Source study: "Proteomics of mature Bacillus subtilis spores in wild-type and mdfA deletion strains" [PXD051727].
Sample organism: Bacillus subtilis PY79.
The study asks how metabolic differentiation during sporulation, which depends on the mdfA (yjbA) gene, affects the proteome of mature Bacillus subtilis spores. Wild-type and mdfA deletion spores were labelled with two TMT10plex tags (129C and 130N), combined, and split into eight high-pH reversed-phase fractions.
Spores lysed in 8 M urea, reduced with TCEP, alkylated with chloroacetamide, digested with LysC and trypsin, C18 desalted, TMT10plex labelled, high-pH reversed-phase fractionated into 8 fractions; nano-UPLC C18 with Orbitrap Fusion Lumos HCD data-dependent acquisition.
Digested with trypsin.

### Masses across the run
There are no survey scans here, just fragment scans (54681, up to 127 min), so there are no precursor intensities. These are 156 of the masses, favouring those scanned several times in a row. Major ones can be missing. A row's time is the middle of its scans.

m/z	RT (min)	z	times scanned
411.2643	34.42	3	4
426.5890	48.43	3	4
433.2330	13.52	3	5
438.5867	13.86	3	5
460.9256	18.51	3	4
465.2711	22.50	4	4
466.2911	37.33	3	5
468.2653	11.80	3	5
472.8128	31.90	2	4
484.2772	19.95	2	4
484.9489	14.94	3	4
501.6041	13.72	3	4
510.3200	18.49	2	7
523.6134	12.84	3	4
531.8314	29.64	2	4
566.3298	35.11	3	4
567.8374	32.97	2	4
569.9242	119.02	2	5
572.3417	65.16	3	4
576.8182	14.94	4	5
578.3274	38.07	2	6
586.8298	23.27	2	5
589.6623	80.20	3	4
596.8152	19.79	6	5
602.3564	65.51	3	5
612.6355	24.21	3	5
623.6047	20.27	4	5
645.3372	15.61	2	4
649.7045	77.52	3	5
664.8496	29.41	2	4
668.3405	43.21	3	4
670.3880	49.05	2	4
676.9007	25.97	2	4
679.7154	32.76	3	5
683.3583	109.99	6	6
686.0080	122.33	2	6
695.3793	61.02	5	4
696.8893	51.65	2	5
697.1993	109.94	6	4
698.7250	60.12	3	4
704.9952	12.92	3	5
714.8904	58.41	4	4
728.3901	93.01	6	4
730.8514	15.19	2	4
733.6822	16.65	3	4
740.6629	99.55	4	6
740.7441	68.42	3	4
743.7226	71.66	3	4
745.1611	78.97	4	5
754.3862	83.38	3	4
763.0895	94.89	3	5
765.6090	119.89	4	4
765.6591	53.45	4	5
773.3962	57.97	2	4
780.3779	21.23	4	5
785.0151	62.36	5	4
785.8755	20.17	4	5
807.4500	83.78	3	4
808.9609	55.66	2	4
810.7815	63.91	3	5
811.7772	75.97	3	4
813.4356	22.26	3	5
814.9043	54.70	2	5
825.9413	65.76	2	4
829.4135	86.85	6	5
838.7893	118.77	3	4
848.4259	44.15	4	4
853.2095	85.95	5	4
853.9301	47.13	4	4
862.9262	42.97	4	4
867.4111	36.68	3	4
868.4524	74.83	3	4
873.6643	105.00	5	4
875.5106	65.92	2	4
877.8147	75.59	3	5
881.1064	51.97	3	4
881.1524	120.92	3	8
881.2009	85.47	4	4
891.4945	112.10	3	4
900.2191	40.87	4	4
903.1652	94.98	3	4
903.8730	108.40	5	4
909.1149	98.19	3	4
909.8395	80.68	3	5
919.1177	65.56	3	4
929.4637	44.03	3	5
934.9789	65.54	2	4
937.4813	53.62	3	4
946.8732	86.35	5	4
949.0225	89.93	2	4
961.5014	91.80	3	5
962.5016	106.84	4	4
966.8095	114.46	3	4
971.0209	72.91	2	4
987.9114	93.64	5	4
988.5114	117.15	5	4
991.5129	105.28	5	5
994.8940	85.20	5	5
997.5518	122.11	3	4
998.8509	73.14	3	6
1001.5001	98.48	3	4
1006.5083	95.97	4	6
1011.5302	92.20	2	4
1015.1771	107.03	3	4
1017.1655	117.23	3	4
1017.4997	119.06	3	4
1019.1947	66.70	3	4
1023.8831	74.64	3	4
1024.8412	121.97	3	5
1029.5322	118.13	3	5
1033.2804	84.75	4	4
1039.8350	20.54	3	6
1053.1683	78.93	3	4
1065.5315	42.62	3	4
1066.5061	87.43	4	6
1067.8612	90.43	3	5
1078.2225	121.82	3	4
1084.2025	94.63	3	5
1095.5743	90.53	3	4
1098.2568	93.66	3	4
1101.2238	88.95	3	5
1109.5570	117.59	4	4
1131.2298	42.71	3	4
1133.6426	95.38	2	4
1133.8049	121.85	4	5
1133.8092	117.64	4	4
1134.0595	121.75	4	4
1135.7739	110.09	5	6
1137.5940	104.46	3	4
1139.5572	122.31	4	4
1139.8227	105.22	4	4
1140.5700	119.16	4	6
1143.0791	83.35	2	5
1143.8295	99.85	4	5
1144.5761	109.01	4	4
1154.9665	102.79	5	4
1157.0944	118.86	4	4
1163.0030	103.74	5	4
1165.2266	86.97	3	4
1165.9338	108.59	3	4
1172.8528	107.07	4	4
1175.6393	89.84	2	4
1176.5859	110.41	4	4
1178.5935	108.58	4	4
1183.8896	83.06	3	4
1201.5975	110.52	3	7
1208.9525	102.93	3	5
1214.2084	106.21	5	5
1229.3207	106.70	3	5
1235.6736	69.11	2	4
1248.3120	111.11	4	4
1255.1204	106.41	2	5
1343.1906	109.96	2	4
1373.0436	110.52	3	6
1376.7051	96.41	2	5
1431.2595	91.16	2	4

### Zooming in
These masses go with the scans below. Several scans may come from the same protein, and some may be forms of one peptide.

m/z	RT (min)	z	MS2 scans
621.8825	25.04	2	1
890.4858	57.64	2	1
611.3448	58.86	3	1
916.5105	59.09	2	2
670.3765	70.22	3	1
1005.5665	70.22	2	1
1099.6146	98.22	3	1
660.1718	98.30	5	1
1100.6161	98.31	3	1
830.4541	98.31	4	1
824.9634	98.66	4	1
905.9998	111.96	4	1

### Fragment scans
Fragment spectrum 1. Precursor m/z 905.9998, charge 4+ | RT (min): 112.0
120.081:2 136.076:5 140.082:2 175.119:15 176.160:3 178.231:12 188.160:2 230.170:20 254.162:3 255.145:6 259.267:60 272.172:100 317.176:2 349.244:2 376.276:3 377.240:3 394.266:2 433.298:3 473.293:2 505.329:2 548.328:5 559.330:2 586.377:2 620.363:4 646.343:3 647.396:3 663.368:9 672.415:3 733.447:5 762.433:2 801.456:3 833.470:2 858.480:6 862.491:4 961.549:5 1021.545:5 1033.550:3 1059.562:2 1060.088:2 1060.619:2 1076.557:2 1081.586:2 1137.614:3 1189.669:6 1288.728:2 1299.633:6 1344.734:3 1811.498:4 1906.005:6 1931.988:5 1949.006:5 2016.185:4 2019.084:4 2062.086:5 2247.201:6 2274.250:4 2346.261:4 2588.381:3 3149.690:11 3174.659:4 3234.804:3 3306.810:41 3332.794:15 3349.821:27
Interpretation: [+229.1629]-TEVLSTSEVAEILNVNK[+229.1629]QRM[+15.9949]SALINTER at M+1 [0.30] or other [0.70]
From: Helix-turn-helix domain-containing protein (QL281_04660, A0AAQ3EX20), if the peptide is right
Explained peaks: 230.170 is cleaved tag, 175.119 is y1, 2019.084 is y15, 672.415 is b4, 559.330 is b3, 1076.557 is b8

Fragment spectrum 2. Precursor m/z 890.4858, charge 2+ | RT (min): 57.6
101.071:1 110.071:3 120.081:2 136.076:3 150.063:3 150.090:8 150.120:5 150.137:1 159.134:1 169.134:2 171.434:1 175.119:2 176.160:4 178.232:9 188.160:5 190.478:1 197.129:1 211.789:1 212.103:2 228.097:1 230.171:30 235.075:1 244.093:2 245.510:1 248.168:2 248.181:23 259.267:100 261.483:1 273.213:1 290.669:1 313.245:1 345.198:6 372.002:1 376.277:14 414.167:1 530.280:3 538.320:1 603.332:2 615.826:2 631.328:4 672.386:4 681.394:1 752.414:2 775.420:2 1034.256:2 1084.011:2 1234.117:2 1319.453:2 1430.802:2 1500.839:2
Interpretation: no confident match

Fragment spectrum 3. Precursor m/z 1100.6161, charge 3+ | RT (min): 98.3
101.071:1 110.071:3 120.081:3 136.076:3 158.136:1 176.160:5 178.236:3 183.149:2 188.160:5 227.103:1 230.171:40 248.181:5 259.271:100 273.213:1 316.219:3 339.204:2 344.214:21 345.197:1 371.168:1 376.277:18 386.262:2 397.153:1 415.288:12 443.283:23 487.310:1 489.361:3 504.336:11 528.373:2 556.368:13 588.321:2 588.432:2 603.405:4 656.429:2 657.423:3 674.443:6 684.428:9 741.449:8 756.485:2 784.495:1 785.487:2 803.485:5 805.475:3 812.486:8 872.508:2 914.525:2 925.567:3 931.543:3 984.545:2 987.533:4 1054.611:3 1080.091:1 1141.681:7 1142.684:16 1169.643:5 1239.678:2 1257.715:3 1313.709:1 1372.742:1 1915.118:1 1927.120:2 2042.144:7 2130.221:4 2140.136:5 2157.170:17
Interpretation: [+229.1629]-NVIQGALEDAGSALK[+229.1629]DDPLQEAVQK[+229.1629] at M+3 [0.98]
From: Small, acid-soluble spore protein J (sspJ, Q7WY58)
Explained peaks: 230.171 is cleaved tag, 443.283 is b2, 344.214 is b1, 376.277 is y1, 1142.684 is y8 M+1, 556.368 is b3, 415.288 is a2, 504.336 is y2, 684.428 is b4, 812.486 is b6, 741.449 is b5, 1141.681 is y8, 674.443 is y4, 1169.643 is b9, 803.485 is y5, 603.405 is y3, 931.543 is y6, 316.219 is a1, 925.567 is b7, 1054.611 is b8, 528.373 is a3, 588.321 is internal K[+229.1629]DD, 1239.678 is y9-NH3, 914.525 is y6-NH3, 339.204 is internal PLQ, 656.429 is y4-H2O, 784.495 is a6, 487.310 is y2-NH3, 101.071 is immonium Q

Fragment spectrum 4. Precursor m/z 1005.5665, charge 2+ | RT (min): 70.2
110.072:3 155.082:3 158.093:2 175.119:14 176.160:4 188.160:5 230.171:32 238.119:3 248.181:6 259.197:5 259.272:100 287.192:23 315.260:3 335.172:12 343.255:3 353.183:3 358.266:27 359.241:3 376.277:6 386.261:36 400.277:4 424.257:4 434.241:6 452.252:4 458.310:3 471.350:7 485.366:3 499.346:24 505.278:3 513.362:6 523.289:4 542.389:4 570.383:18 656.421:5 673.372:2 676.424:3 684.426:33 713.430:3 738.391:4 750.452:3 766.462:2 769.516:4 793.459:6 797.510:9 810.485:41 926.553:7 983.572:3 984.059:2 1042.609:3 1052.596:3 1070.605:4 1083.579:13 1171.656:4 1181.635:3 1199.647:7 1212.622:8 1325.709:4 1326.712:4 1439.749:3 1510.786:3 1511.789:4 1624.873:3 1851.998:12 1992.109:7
Interpretation: [+229.1629]-GVLANIEGSEPGPTVALR at M+1 [0.99]
From: Putative amidohydrolase YhaA (yhaA, O07598)
Explained peaks: 810.485 is y8, 386.261 is b2, 684.426 is b5, 230.171 is cleaved tag, 358.266 is a2, 499.346 is b3, 287.192 is b1, 570.383 is b4, 175.119 is y1, 1083.579 is y11, 797.510 is b6, 1212.622 is y12, 1199.647 is b10, 926.553 is b7, 471.350 is a3, 793.459 is y8-NH3, 259.197 is a1, 523.289 is internal PGPTVA, 452.252 is internal PGPTV, 1326.712 is y13 M+1, 1325.709 is y13, 1070.605 is b9, 1171.656 is a10, 542.389 is a4, 769.516 is a6, 1511.789 is y15 M+1, 1439.749 is y14, 353.183 is internal PGPT, 983.572 is b8, 1510.786 is y15, 359.241 is y3, 1042.609 is a9, 713.430 is y7, 1181.635 is b10-H2O, 458.310 is y4, 155.082 is internal PG, 1052.596 is b9-H2O, 158.093 is y1-NH3

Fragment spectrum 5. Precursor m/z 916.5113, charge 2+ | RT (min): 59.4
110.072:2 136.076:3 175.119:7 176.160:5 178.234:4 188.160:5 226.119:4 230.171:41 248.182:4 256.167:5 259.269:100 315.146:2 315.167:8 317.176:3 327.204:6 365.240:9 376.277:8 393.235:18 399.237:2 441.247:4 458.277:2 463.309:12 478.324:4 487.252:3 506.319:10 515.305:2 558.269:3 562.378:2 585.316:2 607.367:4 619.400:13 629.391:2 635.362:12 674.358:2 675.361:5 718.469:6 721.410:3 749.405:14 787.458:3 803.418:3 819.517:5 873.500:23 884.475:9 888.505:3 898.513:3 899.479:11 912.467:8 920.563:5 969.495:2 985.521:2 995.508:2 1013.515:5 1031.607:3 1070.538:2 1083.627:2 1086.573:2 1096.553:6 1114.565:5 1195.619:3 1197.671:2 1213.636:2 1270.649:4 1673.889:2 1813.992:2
Interpretation: [+229.1629]-YLENYTTVGVSK[+229.1629] [0.99]
From: Enoyl-[acyl-carrier-protein] reductase [NADPH] FabL (fabL, P71079)
Explained peaks: 230.171 is cleaved tag, 393.235 is b1, 749.405 is b4, 619.400 is y4, 635.362 is b3, 463.309 is y2, 506.319 is b2, 365.240 is a1, 884.475 is a5, 376.277 is y1, 912.467 is b5, 1096.553 is b7-H2O, 718.469 is y5, 819.517 is y6, 256.167 is internal VGV, 1114.565 is b7, 1013.515 is b6, 920.563 is y7, 1270.649 is b9, 478.324 is a2, 607.367 is a3, 136.076 is immonium Y, 721.410 is a4, 1195.619 is b8-H2O, 1213.636 is b8, 1197.671 is y9, 995.508 is b6-H2O, 562.378 is y3, 985.521 is a6, 1086.573 is a7, 1083.627 is y8

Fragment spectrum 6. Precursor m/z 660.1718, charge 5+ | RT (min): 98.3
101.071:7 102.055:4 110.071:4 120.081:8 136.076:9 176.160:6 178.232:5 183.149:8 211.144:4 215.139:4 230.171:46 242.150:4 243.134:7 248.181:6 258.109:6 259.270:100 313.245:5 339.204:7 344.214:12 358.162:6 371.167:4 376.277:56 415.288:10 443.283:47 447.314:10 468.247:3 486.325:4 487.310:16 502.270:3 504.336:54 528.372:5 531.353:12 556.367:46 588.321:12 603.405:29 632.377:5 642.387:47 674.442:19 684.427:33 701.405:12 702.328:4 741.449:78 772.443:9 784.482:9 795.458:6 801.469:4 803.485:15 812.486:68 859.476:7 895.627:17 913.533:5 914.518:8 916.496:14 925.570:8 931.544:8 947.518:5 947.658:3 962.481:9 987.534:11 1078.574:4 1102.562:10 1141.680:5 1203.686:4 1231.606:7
Interpretation: [+229.1629]-NVIQGALEDAGSALK[+229.1629]DDPLQEAVQK[+229.1629] [0.99]
From: Small, acid-soluble spore protein J (sspJ, Q7WY58)
Explained peaks: 741.449 is b5, 812.486 is b6, 376.277 is y1, 504.336 is y2, 443.283 is b2, 556.367 is b3, 230.171 is cleaved tag, 684.427 is b4, 603.405 is y3, 674.442 is y4, 487.310 is y2-NH3, 803.485 is y5, 344.214 is b1, 588.321 is internal K[+229.1629]DD, 701.405 is internal LK[+229.1629]DD, 415.288 is a2, 931.544 is y6, 183.149 is internal PL-CO, 925.570 is b7, 914.518 is y6-NH3, 101.071 is immonium Q, 339.204 is internal PLQ, 243.134 is internal LE, 358.162 is internal LED, 795.458 is b6-NH3, 258.109 is internal QE, 528.372 is a3, 1141.680 is y8, 913.533 is y6-H2O, 211.144 is internal PL, 242.150 is internal IQ, 486.325 is y2-H2O, 102.055 is immonium E, 215.139 is internal LE-CO, 468.247 is internal PLQE

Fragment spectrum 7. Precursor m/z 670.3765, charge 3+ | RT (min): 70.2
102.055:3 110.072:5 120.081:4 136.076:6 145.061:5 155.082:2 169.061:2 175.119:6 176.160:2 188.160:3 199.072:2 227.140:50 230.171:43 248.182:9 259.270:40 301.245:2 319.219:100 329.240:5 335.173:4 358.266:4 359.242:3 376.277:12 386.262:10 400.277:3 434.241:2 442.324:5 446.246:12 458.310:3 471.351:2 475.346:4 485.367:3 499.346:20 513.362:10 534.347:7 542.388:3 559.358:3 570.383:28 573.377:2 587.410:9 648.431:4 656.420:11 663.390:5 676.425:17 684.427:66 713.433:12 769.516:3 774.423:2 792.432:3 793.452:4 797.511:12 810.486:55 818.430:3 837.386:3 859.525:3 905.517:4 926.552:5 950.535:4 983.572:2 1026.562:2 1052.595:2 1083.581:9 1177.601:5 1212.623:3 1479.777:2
Interpretation: [+229.1629]-GVLANIEGSEPGPTVALR [0.98]
From: Putative amidohydrolase YhaA (yhaA, O07598)
Explained peaks: 684.427 is b5, 810.486 is y8, 230.171 is cleaved tag, 570.383 is b4, 499.346 is b3, 713.433 is y7, 797.511 is b6, 386.262 is b2, 1083.581 is y11, 175.119 is y1, 926.552 is b7, 358.266 is a2, 793.452 is y8-NH3, 102.055 is immonium E, 359.242 is y3, 559.358 is y5, 1212.623 is y12, 542.388 is a4, 458.310 is y4, 769.516 is a6, 1052.595 is b9-H2O, 471.351 is a3, 1026.562 is y10, 983.572 is b8

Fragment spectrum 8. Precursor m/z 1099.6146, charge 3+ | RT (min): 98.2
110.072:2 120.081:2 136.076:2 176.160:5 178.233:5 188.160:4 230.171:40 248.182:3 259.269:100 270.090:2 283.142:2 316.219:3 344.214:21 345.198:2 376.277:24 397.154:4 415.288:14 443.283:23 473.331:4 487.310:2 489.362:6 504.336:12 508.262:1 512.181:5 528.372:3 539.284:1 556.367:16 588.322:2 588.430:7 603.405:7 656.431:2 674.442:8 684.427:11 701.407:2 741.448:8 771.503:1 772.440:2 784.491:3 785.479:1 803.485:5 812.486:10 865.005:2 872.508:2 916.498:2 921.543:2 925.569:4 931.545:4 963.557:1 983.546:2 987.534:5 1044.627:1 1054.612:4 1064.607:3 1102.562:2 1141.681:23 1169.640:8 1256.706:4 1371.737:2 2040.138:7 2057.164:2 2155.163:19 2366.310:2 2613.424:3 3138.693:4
The same neutral mass as scan 6, in a different charge state and at about the same time. The peaks in common include that scan's b7, y1, y2, y3, y4, y5, y6 and y8.
Interpretation: [+229.1629]-NVIQGALEDAGSALK[+229.1629]DDPLQEAVQK[+229.1629] [0.99]
From: Small, acid-soluble spore protein J (sspJ, Q7WY58)
Explained peaks: 230.171 is cleaved tag, 376.277 is y1, 443.283 is b2, 1141.681 is y8, 344.214 is b1, 556.367 is b3, 415.288 is a2, 504.336 is y2, 684.427 is b4, 812.486 is b6, 1169.640 is b9, 674.442 is y4, 741.448 is b5, 603.405 is y3, 2040.138 is y15-NH3, 803.485 is y5, 1256.706 is y9, 1054.612 is b8, 925.569 is b7, 931.545 is y6, 1064.607 is y16++, 316.219 is a1, 528.372 is a3, 2613.424 is y21, 784.491 is a6, 701.407 is internal LK[+229.1629]DD, 656.431 is y4-H2O, 1371.737 is y10, 487.310 is y2-NH3, 2057.164 is y15, 2366.310 is b19, 588.322 is internal K[+229.1629]DD, 921.543 is y12++, 865.005 is y11++, 539.284 is internal PLQEA, 1044.627 is y7, 963.557 is b15++, 785.479 is y5-H2O

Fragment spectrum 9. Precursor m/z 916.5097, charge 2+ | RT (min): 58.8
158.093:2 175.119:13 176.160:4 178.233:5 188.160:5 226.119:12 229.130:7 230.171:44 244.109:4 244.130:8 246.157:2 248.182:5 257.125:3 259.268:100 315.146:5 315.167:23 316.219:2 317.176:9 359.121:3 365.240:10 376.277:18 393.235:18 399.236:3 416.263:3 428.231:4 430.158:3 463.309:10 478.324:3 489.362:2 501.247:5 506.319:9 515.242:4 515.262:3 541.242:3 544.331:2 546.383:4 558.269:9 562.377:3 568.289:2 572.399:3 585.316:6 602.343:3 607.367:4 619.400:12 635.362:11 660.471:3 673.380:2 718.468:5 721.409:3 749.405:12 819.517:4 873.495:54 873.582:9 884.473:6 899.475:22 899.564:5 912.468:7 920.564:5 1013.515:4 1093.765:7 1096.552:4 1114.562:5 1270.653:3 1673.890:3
Same precursor as scan 5. The peaks in common include that scan's b9, y1, y2, y3, y4, y5, y6 and y7.
Interpretation: [+229.1629]-YLENYTTVGVSK[+229.1629] [0.99]
From: Enoyl-[acyl-carrier-protein] reductase [NADPH] FabL (fabL, P71079)
Explained peaks: 230.171 is cleaved tag, 376.277 is y1, 393.235 is b1, 226.119 is internal GVS-H2O, 749.405 is b4, 619.400 is y4, 635.362 is b3, 463.309 is y2, 365.240 is a1, 506.319 is b2, 244.130 is internal GVS, 912.468 is b5, 884.473 is a5, 920.564 is y7, 718.468 is y5, 1114.562 is b7, 1013.515 is b6, 1096.552 is b7-H2O, 819.517 is y6, 607.367 is a3, 478.324 is a2, 1270.653 is b9, 562.377 is y3, 721.409 is a4

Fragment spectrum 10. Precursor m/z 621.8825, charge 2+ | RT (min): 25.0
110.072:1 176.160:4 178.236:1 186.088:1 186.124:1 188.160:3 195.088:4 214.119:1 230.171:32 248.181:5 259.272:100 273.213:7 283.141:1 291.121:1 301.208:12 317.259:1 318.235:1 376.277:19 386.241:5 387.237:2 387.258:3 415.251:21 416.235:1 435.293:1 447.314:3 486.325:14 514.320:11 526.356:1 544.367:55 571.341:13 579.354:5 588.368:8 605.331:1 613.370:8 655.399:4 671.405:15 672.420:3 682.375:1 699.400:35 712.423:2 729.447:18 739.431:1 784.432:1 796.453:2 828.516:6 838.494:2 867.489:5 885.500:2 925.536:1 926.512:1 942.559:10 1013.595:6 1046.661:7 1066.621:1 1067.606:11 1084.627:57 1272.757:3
Interpretation: [+229.1629]-ANVGQPAK[+229.1629] [0.99]
From: Enoyl-[acyl-carrier-protein] reductase [NADPH] FabL (fabL, P71079)
Explained peaks: 544.367 is y3, 699.400 is b5, 230.171 is cleaved tag, 415.251 is b2, 376.277 is y1, 729.447 is y5, 671.405 is a5, 486.325 is a3, 571.341 is b4, 301.208 is b1, 514.320 is b3, 942.559 is y7, 613.370 is precursor-NH3++, 273.213 is a1, 828.516 is y6, 867.489 is b7, 655.399 is y4-NH3, 672.420 is y4, 447.314 is y2, 387.258 is a2, 796.453 is b6, 712.423 is y5-NH3, 925.536 is y7-NH3, 214.119 is internal NV, 186.124 is internal NV-CO, 526.356 is y3-H2O, 283.141 is internal GQP, 186.088 is internal GQ, 682.375 is b5-NH3

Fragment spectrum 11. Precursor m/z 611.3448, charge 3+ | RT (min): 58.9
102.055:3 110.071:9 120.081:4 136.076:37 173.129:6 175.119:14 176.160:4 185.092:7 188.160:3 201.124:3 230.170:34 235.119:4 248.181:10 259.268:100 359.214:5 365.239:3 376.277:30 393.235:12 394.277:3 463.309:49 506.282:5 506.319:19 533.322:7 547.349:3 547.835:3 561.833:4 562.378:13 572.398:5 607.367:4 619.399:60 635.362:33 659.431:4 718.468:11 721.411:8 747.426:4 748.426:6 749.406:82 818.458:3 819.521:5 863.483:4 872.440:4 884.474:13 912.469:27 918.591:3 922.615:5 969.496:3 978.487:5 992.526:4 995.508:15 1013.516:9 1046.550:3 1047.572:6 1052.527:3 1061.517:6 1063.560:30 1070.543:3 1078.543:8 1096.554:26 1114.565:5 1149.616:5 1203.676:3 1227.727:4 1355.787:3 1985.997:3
The same neutral mass as scan 5, in a different charge state and at about the same time. Shared peaks include that scan's b6, b7, y1, y2, y3, y4, y5 and y6.
Interpretation: [+229.1629]-YLENYTTVGVSK[+229.1629] [0.99]
From: Enoyl-[acyl-carrier-protein] reductase [NADPH] FabL (fabL, P71079)
Explained peaks: 749.406 is b4, 619.399 is y4, 463.309 is y2, 136.076 is immonium Y, 230.170 is cleaved tag, 635.362 is b3, 376.277 is y1, 912.469 is b5, 1096.554 is b7-H2O, 506.319 is b2, 995.508 is b6-H2O, 562.378 is y3, 884.474 is a5, 393.235 is b1, 718.468 is y5, 1013.516 is b6, 721.411 is a4, 173.129 is internal TV-CO, 1114.565 is b7, 819.521 is y6, 607.367 is a3, 201.124 is internal TV, 102.055 is immonium E, 365.239 is a1

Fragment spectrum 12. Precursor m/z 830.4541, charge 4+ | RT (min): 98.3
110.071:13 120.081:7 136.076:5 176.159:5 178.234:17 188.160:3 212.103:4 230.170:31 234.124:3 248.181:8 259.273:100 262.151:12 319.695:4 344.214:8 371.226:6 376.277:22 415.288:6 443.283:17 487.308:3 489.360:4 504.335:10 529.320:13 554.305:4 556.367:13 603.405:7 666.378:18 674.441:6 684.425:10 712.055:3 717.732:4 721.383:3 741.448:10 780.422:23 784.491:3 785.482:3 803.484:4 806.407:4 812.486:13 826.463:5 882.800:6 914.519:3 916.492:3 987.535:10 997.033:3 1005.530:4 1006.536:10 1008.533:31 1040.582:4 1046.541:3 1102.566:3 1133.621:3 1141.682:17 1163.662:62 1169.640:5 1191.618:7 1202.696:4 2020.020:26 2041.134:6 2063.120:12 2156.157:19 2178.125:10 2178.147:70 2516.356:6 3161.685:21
Relative to scan 6, the neutral mass is about 21.96 Da heavier. The peaks in common include scan 6's b5, b6, y1, y2, y3, y4, y5 and y8.
Interpretation: [+229.1629]-NVIQGALEDAGSALK[+229.1629]DDPLQEAVQK[+229.1629] and a sodium ion in place of a proton (+21.982 Da), position not fixed by the fragments [0.90]
From: Small, acid-soluble spore protein J (sspJ, Q7WY58)
Explained peaks: 2178.147 is b17, 230.170 is cleaved tag, 376.277 is y1, 443.283 is b2, 1141.682 is y8, 556.367 is b3, 812.486 is b6, 684.425 is b4, 504.335 is y2, 741.448 is b5, 344.214 is b1, 603.405 is y3, 2516.356 is b20, 674.441 is y4, 415.288 is a2, 2041.134 is b16, 1169.640 is b9, 803.484 is y5, 914.519 is y6-NH3, 784.491 is a6, 487.308 is y2-NH3

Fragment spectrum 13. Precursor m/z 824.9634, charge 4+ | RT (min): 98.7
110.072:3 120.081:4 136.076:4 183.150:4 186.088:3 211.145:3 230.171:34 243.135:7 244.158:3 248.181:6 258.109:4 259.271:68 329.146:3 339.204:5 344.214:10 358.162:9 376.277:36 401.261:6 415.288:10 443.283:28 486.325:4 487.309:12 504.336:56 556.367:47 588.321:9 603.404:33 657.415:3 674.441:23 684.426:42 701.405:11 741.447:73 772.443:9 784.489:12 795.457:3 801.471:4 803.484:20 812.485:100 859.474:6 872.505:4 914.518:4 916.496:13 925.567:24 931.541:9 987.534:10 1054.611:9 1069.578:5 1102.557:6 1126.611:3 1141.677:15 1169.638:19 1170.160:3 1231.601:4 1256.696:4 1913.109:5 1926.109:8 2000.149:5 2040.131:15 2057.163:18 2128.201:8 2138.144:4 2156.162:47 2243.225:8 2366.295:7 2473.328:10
Same neutral mass as scan 6, at another charge and at about the same time. Shared peaks include scan 6's b7, y1, y2, y3, y4, y5, y6 and y8.
Interpretation: [+229.1629]-NVIQGALEDAGSALK[+229.1629]DDPLQEAVQK[+229.1629] [0.99]
From: Small, acid-soluble spore protein J (sspJ, Q7WY58)
Explained peaks: 812.485 is b6, 741.447 is b5, 504.336 is y2, 2156.162 is b17, 556.367 is b3, 684.426 is b4, 376.277 is y1, 230.171 is cleaved tag, 603.404 is y3, 443.283 is b2, 925.567 is b7, 674.441 is y4, 803.484 is y5, 1169.638 is b9, 2057.163 is y15, 1141.677 is y8, 2040.131 is y15-NH3, 784.489 is a6, 487.309 is y2-NH3, 701.405 is internal LK[+229.1629]DD, 344.214 is b1, 415.288 is a2, 358.162 is internal LED, 588.321 is internal K[+229.1629]DD, 931.541 is y6, 1054.611 is b8, 1926.109 is b15, 2128.201 is y16, 2243.225 is y17, 243.135 is internal LE, 2366.295 is b19, 1069.578 is b17-H2O++, 339.204 is internal PLQ, 1913.109 is y13, 2000.149 is y14, 183.150 is internal PL-CO, 1256.696 is y9, 2138.144 is b17-H2O, 486.325 is y2-H2O, 914.518 is y6-NH3, 258.109 is internal QE, 244.158 is y2-NH3++, 211.145 is internal PL, 795.457 is b6-NH3, 657.415 is y4-NH3, 329.146 is internal QEA, 186.088 is internal QG

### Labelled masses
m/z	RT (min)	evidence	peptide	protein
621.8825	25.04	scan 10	[+229.1629]-ANVGQPAK[+229.1629]	fabL
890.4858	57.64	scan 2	unknown	-
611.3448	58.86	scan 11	[+229.1629]-YLENYTTVGVSK[+229.1629]	fabL
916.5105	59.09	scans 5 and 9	[+229.1629]-YLENYTTVGVSK[+229.1629]	fabL
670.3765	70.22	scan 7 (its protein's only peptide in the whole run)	[+229.1629]-GVLANIEGSEPGPTVALR	yhaA (rests on one peptide)
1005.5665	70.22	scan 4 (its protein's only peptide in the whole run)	[+229.1629]-GVLANIEGSEPGPTVALR at M+1	yhaA (rests on one peptide)
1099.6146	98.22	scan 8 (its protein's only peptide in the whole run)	[+229.1629]-NVIQGALEDAGSALK[+229.1629]DDPLQEAVQK[+229.1629]	sspJ (rests on one peptide)
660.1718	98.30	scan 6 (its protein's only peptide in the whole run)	[+229.1629]-NVIQGALEDAGSALK[+229.1629]DDPLQEAVQK[+229.1629]	sspJ (rests on one peptide)
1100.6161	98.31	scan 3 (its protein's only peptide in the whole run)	[+229.1629]-NVIQGALEDAGSALK[+229.1629]DDPLQEAVQK[+229.1629] at M+3	sspJ (rests on one peptide)
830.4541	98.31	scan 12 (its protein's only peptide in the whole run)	[+229.1629]-NVIQGALEDAGSALK[+229.1629]DDPLQEAVQK[+229.1629] and a sodium ion in place of a proton (+21.982 Da), position not fixed by the fragments	sspJ (rests on one peptide)
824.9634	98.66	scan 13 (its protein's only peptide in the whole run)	[+229.1629]-NVIQGALEDAGSALK[+229.1629]DDPLQEAVQK[+229.1629]	sspJ (rests on one peptide)
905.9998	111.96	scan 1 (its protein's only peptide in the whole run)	[+229.1629]-TEVLSTSEVAEILNVNK[+229.1629]QRM[+15.9949]SALINTER at M+1 (only a guess)	Helix-turn-helix domain-containing protein (A0AAQ3EX20), if the peptide is right (rests on one peptide)

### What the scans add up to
- Scans 5, 9, 10 and 11: 2 peptides of Enoyl-[acyl-carrier-protein] reductase [NADPH] FabL (fabL, P71079). These scans cover residues 61-68 and 147-158 of its 250 residues.